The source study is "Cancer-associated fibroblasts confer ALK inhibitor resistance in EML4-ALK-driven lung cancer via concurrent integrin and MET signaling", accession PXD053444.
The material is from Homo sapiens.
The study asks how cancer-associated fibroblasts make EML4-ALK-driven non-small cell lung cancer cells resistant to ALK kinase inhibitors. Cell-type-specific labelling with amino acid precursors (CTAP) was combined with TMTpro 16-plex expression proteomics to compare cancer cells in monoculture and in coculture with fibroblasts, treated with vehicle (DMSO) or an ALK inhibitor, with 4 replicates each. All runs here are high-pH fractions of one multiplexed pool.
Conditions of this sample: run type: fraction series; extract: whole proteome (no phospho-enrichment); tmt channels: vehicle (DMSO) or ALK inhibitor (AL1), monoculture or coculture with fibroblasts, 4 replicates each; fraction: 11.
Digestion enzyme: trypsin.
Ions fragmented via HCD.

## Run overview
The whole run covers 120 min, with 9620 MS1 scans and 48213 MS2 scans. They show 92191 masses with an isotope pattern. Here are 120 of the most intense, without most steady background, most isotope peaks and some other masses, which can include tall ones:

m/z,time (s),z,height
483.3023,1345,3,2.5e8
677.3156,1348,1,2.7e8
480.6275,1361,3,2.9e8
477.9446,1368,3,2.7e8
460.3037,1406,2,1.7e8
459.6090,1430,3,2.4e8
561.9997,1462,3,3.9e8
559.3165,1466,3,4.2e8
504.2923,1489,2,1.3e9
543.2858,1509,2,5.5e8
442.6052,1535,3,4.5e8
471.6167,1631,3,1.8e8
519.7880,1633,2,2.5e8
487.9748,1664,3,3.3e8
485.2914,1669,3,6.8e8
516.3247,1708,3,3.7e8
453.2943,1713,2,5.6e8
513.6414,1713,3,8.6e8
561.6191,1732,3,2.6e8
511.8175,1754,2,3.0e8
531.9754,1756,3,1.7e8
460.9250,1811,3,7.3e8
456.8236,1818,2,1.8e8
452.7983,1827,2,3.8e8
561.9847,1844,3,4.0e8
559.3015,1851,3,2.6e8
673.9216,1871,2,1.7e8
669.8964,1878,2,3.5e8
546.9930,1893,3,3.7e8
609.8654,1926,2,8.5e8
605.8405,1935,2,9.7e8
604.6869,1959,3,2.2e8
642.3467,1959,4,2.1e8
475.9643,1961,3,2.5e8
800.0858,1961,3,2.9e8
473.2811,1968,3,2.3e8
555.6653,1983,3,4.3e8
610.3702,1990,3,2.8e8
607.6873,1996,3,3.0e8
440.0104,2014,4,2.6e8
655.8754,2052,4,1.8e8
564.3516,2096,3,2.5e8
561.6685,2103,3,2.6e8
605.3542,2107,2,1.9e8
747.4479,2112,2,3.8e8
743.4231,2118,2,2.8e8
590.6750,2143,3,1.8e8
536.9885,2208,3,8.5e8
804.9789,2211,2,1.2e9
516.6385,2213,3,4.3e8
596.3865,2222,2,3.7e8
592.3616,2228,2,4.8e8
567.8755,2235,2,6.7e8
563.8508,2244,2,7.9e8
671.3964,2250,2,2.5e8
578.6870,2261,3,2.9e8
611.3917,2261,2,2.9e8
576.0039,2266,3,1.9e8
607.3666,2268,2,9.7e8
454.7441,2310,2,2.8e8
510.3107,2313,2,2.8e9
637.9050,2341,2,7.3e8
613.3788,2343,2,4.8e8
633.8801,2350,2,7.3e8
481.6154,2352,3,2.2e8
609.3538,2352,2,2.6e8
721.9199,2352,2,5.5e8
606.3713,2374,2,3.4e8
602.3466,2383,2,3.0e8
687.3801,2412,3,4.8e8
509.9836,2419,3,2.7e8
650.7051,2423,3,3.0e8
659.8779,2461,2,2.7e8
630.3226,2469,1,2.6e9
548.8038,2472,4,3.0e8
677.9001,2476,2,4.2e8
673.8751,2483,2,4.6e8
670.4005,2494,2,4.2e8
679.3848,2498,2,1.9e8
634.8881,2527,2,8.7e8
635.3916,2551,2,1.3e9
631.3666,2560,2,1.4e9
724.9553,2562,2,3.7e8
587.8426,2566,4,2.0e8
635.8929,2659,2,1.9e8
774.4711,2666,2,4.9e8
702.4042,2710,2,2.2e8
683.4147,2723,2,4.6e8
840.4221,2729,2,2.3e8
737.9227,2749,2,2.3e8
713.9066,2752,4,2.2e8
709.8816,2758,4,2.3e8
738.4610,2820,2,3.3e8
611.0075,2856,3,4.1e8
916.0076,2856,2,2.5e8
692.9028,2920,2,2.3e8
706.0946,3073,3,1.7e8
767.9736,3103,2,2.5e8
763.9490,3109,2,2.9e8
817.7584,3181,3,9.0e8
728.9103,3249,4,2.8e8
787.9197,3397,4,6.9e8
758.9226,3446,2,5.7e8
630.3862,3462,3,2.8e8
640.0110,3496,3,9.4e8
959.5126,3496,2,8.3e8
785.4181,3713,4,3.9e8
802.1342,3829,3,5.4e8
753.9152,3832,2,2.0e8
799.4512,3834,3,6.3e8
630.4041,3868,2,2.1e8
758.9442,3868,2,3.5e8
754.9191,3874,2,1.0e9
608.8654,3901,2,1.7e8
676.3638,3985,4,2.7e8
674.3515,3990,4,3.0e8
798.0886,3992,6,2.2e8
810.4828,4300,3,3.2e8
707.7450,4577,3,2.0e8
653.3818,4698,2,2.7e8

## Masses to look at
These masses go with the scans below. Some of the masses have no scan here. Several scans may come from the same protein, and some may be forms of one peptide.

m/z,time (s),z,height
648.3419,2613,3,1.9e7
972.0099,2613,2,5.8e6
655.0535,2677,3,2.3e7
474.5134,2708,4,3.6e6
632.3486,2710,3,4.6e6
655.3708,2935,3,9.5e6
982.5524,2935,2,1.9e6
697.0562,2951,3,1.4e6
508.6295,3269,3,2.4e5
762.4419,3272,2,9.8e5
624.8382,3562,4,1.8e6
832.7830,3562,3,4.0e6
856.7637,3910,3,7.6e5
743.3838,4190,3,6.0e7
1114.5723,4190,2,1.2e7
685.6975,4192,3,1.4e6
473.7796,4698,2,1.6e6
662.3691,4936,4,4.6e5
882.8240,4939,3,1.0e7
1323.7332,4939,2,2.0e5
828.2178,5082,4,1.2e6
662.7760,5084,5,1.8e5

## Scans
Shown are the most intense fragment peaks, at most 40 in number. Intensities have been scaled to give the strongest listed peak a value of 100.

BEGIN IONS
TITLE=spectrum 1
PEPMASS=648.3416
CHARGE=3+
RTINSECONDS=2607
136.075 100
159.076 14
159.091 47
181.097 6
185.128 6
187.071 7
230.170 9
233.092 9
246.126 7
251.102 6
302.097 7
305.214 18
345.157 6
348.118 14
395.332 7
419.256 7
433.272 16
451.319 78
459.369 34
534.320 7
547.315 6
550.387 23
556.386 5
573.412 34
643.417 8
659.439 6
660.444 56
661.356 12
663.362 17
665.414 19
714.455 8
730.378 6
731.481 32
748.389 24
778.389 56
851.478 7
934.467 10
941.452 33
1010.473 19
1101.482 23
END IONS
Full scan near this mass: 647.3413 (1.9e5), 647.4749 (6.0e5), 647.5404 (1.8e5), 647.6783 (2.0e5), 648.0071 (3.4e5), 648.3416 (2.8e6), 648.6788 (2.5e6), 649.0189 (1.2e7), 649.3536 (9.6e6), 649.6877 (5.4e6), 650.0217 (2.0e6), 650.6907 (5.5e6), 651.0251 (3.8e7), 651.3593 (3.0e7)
Candidate: [TMTpro]-NQNSWGTGEDVK[TMTpro]
Chance of being right: 0.99
Protein: Lamin-B1 (LMNB1, P20700)
Annotated peaks:
immonium W 159.09
int GED 302.10
cleaved tag 305.21
int WGT 345.16
b1 419.26
y1 451.32
b2 547.32
y2 550.39
b3 661.36
y3 665.41
b4-H2O 730.38
b4 748.39
y5 851.48
b5 934.47

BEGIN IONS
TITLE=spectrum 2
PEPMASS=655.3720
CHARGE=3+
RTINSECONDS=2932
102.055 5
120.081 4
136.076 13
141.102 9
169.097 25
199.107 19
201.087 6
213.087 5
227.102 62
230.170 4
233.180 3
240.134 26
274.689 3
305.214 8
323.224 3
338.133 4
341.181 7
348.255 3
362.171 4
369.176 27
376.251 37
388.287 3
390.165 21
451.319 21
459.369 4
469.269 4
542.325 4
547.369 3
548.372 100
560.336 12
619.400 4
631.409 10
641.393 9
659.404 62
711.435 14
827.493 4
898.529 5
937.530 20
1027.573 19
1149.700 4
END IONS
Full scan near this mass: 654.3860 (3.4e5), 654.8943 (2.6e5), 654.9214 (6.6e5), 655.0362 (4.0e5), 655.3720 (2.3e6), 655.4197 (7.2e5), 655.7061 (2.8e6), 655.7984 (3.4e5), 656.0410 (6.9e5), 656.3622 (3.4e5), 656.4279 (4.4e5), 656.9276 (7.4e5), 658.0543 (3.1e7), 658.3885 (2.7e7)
Candidate: [TMTpro]-APSVPAAEPEYPK[TMTpro]
Chance of being right: 0.99
Protein: Adenylate kinase 2, mitochondrial (AK2, P54819)
Annotated peaks:
immonium E 102.06
immonium Y 136.08
int PA-CO 141.10
int PA 169.10
int EP-CO 199.11
int AE 201.09
int EP 227.10
int PAA 240.13
y2^2+ 274.69
cleaved tag 305.21
a1 348.26
int PAAE 369.18
b1 376.25
int PEY 390.17
y1 451.32
y5^2+ 469.27
b3-H2O 542.33
y2 548.37
b3 560.34
a4 631.41
b4-H2O 641.39
b4 659.40
y3 711.44
b6 827.49
b7 898.53
y5 937.53
b8 1027.57

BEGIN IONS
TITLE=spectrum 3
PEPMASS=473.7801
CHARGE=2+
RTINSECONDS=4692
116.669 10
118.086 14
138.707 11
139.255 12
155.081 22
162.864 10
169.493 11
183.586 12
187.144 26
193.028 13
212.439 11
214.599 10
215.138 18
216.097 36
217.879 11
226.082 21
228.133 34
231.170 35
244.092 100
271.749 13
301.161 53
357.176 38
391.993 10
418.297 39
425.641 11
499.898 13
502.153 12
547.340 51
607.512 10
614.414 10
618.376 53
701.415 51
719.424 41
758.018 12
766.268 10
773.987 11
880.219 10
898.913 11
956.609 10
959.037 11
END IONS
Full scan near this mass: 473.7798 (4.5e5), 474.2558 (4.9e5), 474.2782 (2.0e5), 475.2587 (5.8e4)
Candidate: no reliable match

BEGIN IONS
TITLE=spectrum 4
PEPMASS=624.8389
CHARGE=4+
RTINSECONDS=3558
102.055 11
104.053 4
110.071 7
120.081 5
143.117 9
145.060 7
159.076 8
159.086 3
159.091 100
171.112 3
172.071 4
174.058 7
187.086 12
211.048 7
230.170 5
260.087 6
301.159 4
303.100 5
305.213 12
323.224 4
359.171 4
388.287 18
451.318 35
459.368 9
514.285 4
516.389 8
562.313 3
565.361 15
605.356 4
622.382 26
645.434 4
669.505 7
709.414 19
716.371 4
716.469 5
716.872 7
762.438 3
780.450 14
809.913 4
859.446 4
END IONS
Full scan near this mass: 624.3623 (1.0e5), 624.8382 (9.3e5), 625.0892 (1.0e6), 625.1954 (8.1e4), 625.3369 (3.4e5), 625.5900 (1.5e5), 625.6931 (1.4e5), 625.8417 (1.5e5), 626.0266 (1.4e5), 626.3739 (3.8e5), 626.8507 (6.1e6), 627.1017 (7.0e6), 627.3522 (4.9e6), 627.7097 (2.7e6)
Candidate: [TMTpro]-QEVRQEVEEWVASGNK[TMTpro]
Chance of being right: 0.90
Protein: Bifunctional methylenetetrahydrofolate dehydrogenase/cyclohydrolase, mitochondrial (MTHFD2, P13995)
Annotated peaks:
immonium E 102.06
int VA-CO 143.12
int SG 145.06
int AS 159.08
immonium W 159.09
int VA 171.11
int GN 172.07
cleaved tag 305.21
y1 451.32
b2 562.31
y2 565.36
y3-NH3 605.36
y3 622.38
y4 709.41
b9^2+ 716.37
b9^2+ isotope 716.87
y5-H2O 762.44
y5 780.45

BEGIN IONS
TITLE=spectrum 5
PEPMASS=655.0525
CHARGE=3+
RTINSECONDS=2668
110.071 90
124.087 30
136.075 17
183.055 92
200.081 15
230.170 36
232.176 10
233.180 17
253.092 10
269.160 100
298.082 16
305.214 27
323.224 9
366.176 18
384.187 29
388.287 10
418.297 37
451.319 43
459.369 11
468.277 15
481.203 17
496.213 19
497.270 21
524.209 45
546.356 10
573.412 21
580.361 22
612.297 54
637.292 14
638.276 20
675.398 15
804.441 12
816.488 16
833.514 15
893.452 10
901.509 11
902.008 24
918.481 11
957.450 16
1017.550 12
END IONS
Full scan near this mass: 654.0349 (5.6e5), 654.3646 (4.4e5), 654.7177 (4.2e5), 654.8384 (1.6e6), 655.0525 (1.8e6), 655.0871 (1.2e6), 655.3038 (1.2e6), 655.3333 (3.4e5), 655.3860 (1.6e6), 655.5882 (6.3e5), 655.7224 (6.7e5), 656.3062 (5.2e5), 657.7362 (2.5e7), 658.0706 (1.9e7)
Candidate: [TMTpro]-IQEENVIPREK[TMTpro]
Chance of being right: 0.99
Protein: Leucine-rich PPR motif-containing protein, mitochondrial (LRPPRC, P42704)
Annotated peaks:
cleaved tag 305.21
b1 418.30
y1 451.32
b2 546.36
y2 580.36
b3 675.40
b4 804.44
y4-NH3 816.49
y4 833.51
b5 918.48
b6 1017.55

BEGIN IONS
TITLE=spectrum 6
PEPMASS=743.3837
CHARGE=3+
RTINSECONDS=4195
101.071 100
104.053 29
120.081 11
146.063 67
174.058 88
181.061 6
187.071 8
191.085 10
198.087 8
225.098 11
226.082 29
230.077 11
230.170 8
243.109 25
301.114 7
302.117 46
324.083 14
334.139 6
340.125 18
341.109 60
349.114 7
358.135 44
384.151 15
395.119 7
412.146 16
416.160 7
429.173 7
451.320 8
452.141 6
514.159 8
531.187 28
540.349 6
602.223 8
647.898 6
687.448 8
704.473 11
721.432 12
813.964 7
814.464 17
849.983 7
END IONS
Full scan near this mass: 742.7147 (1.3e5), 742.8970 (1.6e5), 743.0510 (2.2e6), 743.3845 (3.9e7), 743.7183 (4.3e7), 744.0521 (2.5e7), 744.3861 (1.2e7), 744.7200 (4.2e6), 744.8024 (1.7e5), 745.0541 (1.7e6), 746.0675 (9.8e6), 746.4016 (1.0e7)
Candidate: [Acetyl]-MQNDAGEFVDLYVPRK[TMTpro]
Chance of being right: 0.99
Protein: Small ribosomal subunit protein eS21 (RPS21, P63220)
Annotated peaks:
immonium Q 101.07
immonium M 104.05
immonium F 120.08
a1 146.06
b1 174.06
int DA 187.07
int ND 230.08
int QN 243.11
int NDA 301.11
b2 302.12
int GEF 334.14
int QND 358.14
b3 416.16
int QNDA 429.17
y1 451.32
b4-NH3 514.16
b4 531.19
y6^2+ 540.35
b5 602.22
y3-NH3 687.45
y3 704.47
y11^2+ 813.96

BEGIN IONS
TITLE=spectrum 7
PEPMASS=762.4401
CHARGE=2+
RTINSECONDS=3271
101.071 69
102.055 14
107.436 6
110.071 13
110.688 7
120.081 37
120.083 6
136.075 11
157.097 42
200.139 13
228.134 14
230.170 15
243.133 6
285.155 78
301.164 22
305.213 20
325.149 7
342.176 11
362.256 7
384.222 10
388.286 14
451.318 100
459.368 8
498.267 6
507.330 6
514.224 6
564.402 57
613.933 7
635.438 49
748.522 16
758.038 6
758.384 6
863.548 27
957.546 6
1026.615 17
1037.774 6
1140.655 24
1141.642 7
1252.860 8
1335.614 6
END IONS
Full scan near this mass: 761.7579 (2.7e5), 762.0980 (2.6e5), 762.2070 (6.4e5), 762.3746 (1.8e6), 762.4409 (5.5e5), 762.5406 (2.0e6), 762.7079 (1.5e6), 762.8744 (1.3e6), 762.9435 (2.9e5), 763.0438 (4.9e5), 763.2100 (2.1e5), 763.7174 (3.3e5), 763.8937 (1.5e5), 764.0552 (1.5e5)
Candidate: GVQVNYDLALK[TMTpro]
Chance of being right: 0.99
Protein: Protein sel-1 homolog 1 (SEL1L, Q9UBV2)
Annotated peaks:
immonium Q 101.07
immonium Y 136.08
b2 157.10
int VQ-CO 200.14
int VQ 228.13
b3 285.16
cleaved tag 305.21
int QVN 342.18
b4 384.22
y1 451.32
b5 498.27
y2 564.40
y3 635.44
y4 748.52
y5 863.55
y6 1026.62
y7 1140.66

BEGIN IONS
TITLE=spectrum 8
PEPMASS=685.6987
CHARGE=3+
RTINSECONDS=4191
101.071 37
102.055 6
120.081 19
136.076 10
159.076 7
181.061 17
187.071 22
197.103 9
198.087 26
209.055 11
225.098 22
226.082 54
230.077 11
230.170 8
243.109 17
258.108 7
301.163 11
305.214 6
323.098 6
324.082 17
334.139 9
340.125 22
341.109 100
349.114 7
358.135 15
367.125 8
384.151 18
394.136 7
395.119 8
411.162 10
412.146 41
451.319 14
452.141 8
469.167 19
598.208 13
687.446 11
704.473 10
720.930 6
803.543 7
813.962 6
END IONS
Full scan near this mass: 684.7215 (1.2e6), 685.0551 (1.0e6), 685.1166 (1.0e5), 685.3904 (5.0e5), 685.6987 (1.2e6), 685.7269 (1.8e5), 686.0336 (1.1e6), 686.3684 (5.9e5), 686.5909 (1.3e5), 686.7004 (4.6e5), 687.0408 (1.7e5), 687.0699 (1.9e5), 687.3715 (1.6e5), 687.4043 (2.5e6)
Relative to scan 6, the neutral mass is about 173.05 Da lighter. Shared peaks include that scan's y1, y3 and y11^2+. Shifted by that mass: that scan's b3 to 243.11 (b2 here), b4 to 358.14 (b3 here).
Candidate: QNDAGEFVDLYVPRK[TMTpro]
Chance of being right: 0.99
Protein: Small ribosomal subunit protein eS21 (RPS21, P63220)
Annotated peaks:
a1 101.07
immonium E 102.06
immonium F 120.08
immonium Y 136.08
int DA-CO 159.08
int DA 187.07
b2-H2O 225.10
b2-NH3 226.08
int ND 230.08
b2 243.11
int AGE 258.11
cleaved tag 305.21
int GEF 334.14
b3-H2O 340.13
b3-NH3 341.11
b3 358.14
b4-H2O 411.16
b4-NH3 412.15
y1 451.32
b5-NH3 469.17
b6-NH3 598.21
y3-NH3 687.45
y3 704.47
y9^2+ 720.93
y4 803.54
y11^2+ 813.96

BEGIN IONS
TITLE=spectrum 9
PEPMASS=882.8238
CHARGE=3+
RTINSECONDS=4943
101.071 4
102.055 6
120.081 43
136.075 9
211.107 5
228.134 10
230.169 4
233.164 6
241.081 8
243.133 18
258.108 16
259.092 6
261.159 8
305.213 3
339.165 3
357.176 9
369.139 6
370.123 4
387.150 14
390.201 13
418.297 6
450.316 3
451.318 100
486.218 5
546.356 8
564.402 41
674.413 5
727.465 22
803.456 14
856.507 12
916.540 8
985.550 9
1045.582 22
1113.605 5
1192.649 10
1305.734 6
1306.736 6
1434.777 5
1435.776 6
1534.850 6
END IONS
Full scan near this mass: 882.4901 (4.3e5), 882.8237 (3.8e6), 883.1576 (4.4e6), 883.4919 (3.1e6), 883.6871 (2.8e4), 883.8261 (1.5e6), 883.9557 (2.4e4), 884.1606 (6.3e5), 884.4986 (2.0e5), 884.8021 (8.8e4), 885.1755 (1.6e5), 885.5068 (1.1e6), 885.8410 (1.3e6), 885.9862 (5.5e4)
Candidate: [TMTpro]-LQQELEFLEVQEEYIK[TMTpro]
Chance of being right: 0.99
Protein: 26S proteasome regulatory subunit 6B (PSMC4, P43686)
Annotated peaks:
immonium Q 101.07
immonium E 102.06
immonium F 120.08
immonium Y 136.08
int VQ 228.13
int FL-CO 233.16
int EE-H2O 241.08
int EL 243.13
int QE 258.11
int EE 259.09
int FL 261.16
cleaved tag 305.21
int EVQ-H2O 339.17
int EVQ 357.18
int QEE-H2O 369.14
int QEE 387.15
int LEF 390.20
b1 418.30
y1 451.32
int EVQE 486.22
b2 546.36
y2 564.40
b3 674.41
y3 727.47
b4 803.46
y4 856.51
b5 916.54
y5 985.55
b6 1045.58
y6 1113.61
b7 1192.65
b8 1305.73
b8 isotope 1306.74
b9 1434.78
b9 isotope 1435.78

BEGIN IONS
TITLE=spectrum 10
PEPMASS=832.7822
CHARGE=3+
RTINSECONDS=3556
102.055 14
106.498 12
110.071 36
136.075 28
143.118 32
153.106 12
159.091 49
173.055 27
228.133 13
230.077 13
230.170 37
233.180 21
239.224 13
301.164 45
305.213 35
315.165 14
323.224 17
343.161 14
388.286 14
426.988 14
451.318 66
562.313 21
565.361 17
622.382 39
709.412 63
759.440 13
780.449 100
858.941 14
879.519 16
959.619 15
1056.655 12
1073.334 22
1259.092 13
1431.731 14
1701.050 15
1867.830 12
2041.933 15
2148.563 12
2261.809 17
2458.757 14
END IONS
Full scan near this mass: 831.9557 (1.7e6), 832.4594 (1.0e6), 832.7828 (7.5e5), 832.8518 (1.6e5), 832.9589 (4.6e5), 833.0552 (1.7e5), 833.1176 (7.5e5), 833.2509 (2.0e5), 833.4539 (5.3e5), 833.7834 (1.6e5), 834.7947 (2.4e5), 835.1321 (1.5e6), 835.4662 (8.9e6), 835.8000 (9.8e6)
The same neutral mass as scan 4, at another charge and at about the same time. Shared peaks include scan 4's b2, y1, y2, y3, y4 and y5.
Candidate: [TMTpro]-QEVRQEVEEWVASGNK[TMTpro]
Chance of being right: 0.99
Protein: Bifunctional methylenetetrahydrofolate dehydrogenase/cyclohydrolase, mitochondrial (MTHFD2, P13995)
Annotated peaks:
immonium E 102.06
immonium W 159.09
cleaved tag 305.21
int VASG 315.17
y1 451.32
b2 562.31
y2 565.36
y3 622.38
y4 709.41
y5 780.45
b11^2+ 858.94
y6 879.52
b9 1431.73

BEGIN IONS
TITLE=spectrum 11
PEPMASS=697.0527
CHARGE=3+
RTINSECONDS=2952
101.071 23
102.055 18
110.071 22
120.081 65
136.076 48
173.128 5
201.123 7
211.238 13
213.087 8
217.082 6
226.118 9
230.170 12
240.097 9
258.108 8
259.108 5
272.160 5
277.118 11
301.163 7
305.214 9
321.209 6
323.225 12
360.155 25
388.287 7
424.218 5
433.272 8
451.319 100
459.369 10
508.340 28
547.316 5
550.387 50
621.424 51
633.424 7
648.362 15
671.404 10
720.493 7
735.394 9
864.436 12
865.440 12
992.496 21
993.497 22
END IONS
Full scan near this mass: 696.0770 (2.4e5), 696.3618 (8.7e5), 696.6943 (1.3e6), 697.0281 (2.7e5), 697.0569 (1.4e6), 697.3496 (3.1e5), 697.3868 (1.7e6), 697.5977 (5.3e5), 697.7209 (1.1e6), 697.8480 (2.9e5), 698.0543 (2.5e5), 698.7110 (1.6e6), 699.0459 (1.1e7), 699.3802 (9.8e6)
Candidate: [TMTpro]-QNTSEQFETVAVK[TMTpro]
Chance of being right: 0.99
Protein: TGF-beta receptor type-2 (TGFBR2, P37173)
Annotated peaks:
immonium Q 101.07
immonium E 102.06
immonium F 120.08
int TV-CO 173.13
int TV 201.12
int SE 217.08
int EQ-H2O 240.10
int EQ 258.11
int FE-H2O 259.11
int TVA 272.16
int FE 277.12
cleaved tag 305.21
b1 433.27
y1 451.32
b2 547.32
y2 550.39
y3 621.42
b3 648.36
y4 720.49
b4 735.39
b5 864.44
b5 isotope 865.44
b6 992.50
b6 isotope 993.50

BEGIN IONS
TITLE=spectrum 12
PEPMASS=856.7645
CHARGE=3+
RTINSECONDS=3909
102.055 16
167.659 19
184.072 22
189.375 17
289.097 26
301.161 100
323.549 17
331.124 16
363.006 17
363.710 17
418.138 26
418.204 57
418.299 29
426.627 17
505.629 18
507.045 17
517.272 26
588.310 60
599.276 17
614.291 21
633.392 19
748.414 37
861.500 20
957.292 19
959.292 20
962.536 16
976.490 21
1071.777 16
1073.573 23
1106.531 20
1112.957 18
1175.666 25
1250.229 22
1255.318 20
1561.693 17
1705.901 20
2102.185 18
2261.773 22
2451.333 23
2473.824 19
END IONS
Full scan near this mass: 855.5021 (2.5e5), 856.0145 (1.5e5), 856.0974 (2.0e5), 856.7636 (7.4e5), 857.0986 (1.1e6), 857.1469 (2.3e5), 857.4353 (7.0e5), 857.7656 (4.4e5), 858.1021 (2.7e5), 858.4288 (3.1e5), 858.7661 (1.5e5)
Candidate: [TMTpro]-ISGADINSIC[Carbamidomethyl]QESGMLAVREN
Chance of being right: 0.90
Protein: 26S proteasome regulatory subunit 6B (PSMC4, P43686)
Annotated peaks:
immonium E 102.06
int SGAD 331.12
int C[Carbamidomethyl]QE 418.14
y3 418.20
b1 418.30
y4 517.27
y5 588.31
b4 633.39
b5 748.41
b6 861.50
y9 976.49
b9 1175.67

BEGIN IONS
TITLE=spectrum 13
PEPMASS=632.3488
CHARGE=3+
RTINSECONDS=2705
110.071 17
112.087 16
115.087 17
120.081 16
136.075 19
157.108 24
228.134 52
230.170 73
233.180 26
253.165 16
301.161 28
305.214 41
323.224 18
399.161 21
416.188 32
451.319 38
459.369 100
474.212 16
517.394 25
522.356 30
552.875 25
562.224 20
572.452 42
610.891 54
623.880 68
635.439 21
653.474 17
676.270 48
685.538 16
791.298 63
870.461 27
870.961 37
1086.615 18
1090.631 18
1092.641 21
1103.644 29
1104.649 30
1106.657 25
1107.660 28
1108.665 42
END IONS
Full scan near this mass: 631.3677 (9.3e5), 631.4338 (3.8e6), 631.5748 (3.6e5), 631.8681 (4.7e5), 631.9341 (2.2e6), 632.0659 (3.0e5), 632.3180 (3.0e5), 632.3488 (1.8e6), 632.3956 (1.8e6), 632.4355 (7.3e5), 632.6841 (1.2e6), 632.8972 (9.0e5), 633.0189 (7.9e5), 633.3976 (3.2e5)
Candidate: RMGESDDSILRLAK[TMTpro]
Chance of being right: 0.90
Protein: Small ribosomal subunit protein eS21 (RPS21, P63220)
Annotated peaks:
immonium R-NH3 112.09
y2-NH3^2+ 253.17
cleaved tag 305.21
y1 451.32
b4 474.21
y2 522.36
y7^2+ 552.88
y3 635.44
b6 676.27
b7 791.30

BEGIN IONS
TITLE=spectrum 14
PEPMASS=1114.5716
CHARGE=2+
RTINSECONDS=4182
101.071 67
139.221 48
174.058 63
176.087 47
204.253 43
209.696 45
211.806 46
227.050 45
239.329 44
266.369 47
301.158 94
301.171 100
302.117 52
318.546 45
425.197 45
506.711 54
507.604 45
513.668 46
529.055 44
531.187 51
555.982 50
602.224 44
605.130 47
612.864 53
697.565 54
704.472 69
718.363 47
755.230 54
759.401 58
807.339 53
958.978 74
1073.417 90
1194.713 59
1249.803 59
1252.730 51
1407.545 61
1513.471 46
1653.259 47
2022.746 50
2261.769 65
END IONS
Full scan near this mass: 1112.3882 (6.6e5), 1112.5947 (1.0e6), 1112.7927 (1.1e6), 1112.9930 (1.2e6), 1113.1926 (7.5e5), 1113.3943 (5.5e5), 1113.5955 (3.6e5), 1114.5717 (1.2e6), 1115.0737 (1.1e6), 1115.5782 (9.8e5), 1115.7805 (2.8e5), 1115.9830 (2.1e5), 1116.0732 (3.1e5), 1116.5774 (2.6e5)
Same neutral mass as scan 6, at another charge and at about the same time. The peaks in common include scan 6's b1, b2, b4, b5 and y3.
Candidate: [Acetyl]-MQNDAGEFVDLYVPRK[TMTpro]
Chance of being right: 0.90
Protein: Small ribosomal subunit protein eS21 (RPS21, P63220)
Annotated peaks:
immonium Q 101.07
b1 174.06
b2 302.12
b4 531.19
b5 602.22
y3 704.47
y7 1194.71

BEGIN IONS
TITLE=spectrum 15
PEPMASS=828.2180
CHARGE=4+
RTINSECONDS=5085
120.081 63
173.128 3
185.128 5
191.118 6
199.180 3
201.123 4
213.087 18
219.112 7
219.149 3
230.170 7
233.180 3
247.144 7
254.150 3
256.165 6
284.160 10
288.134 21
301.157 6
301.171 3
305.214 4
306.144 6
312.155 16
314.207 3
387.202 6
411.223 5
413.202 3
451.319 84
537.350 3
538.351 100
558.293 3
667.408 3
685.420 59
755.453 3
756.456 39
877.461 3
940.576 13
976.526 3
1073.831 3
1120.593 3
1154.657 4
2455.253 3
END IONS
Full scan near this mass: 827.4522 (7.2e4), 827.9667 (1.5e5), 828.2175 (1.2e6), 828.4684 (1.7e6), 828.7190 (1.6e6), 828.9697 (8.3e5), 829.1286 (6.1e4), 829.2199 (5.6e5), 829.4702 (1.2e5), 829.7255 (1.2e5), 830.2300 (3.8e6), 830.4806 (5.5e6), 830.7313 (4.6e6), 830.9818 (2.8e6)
Candidate: [TMTpro]-RGIHSAIDASQTPDVVFASILAAFSK[TMTpro]
Chance of being right: 0.90
Protein: Adenylate kinase 2, mitochondrial (AK2, P54819)
Annotated peaks:
immonium F 120.08
int SI-CO 173.13
int AI 185.13
int FA-CO 191.12
int SI 201.12
int PD 213.09
int FA 219.11
int VF-CO 219.15
int VF 247.14
int LAA 256.17
int FAS-H2O 288.13
cleaved tag 305.21
int FAS 306.14
int PDV 312.16
int SIL 314.21
int PDVV 411.22
int TPDV 413.20
y1 451.32
y2 538.35
int PDVVF 558.29
y3-H2O 667.41
y3 685.42
y4 756.46
b14^2+ 877.46
y6 940.58
b16^2+ 976.53
b19-NH3^2+ 1120.59
b8 1154.66

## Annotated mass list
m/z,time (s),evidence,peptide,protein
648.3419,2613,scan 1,[TMTpro]-NQNSWGTGEDVK[TMTpro],LMNB1
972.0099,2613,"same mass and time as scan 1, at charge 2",[TMTpro]-NQNSWGTGEDVK[TMTpro],LMNB1
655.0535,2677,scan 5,[TMTpro]-IQEENVIPREK[TMTpro],LRPPRC
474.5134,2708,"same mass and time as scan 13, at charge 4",RMGESDDSILRLAK[TMTpro],RPS21
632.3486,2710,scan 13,RMGESDDSILRLAK[TMTpro],RPS21
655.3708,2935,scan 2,[TMTpro]-APSVPAAEPEYPK[TMTpro],AK2
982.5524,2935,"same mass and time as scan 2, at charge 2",[TMTpro]-APSVPAAEPEYPK[TMTpro],AK2
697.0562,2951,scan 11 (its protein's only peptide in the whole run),[TMTpro]-QNTSEQFETVAVK[TMTpro],TGFBR2 (rests on one peptide)
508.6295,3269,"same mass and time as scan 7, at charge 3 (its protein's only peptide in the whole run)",GVQVNYDLALK[TMTpro],SEL1L (rests on one peptide)
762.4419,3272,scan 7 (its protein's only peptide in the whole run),GVQVNYDLALK[TMTpro],SEL1L (rests on one peptide)
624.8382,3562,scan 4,[TMTpro]-QEVRQEVEEWVASGNK[TMTpro],MTHFD2
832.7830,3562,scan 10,[TMTpro]-QEVRQEVEEWVASGNK[TMTpro],MTHFD2
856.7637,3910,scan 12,[TMTpro]-ISGADINSIC[Carbamidomethyl]QESGMLAVREN,PSMC4
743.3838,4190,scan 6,[Acetyl]-MQNDAGEFVDLYVPRK[TMTpro],RPS21
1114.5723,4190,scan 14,[Acetyl]-MQNDAGEFVDLYVPRK[TMTpro],RPS21
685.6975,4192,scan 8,QNDAGEFVDLYVPRK[TMTpro],RPS21
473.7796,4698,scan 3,unlabelled,-
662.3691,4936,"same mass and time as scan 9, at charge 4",[TMTpro]-LQQELEFLEVQEEYIK[TMTpro],PSMC4
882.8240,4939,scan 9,[TMTpro]-LQQELEFLEVQEEYIK[TMTpro],PSMC4
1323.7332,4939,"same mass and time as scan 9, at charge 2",[TMTpro]-LQQELEFLEVQEEYIK[TMTpro],PSMC4
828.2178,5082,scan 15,[TMTpro]-RGIHSAIDASQTPDVVFASILAAFSK[TMTpro],AK2
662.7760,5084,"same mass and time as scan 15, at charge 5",[TMTpro]-RGIHSAIDASQTPDVVFASILAAFSK[TMTpro],AK2

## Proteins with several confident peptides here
- Scans 2 and 15: 2 peptides of Adenylate kinase 2, mitochondrial (AK2, P54819). These scans cover residues 2-14 and 204-229 of its 239 residues.
- Scans 6, 8, 13 and 14: 3 peptides of Small ribosomal subunit protein eS21 (RPS21, P63220). These scans cover residues 1-16 and 61-74 of its 83 residues.
- Scans 9 and 12: 2 peptides of 26S proteasome regulatory subunit 6B (PSMC4, P43686). These scans cover residues 47-62 and 370-390 of its 418 residues.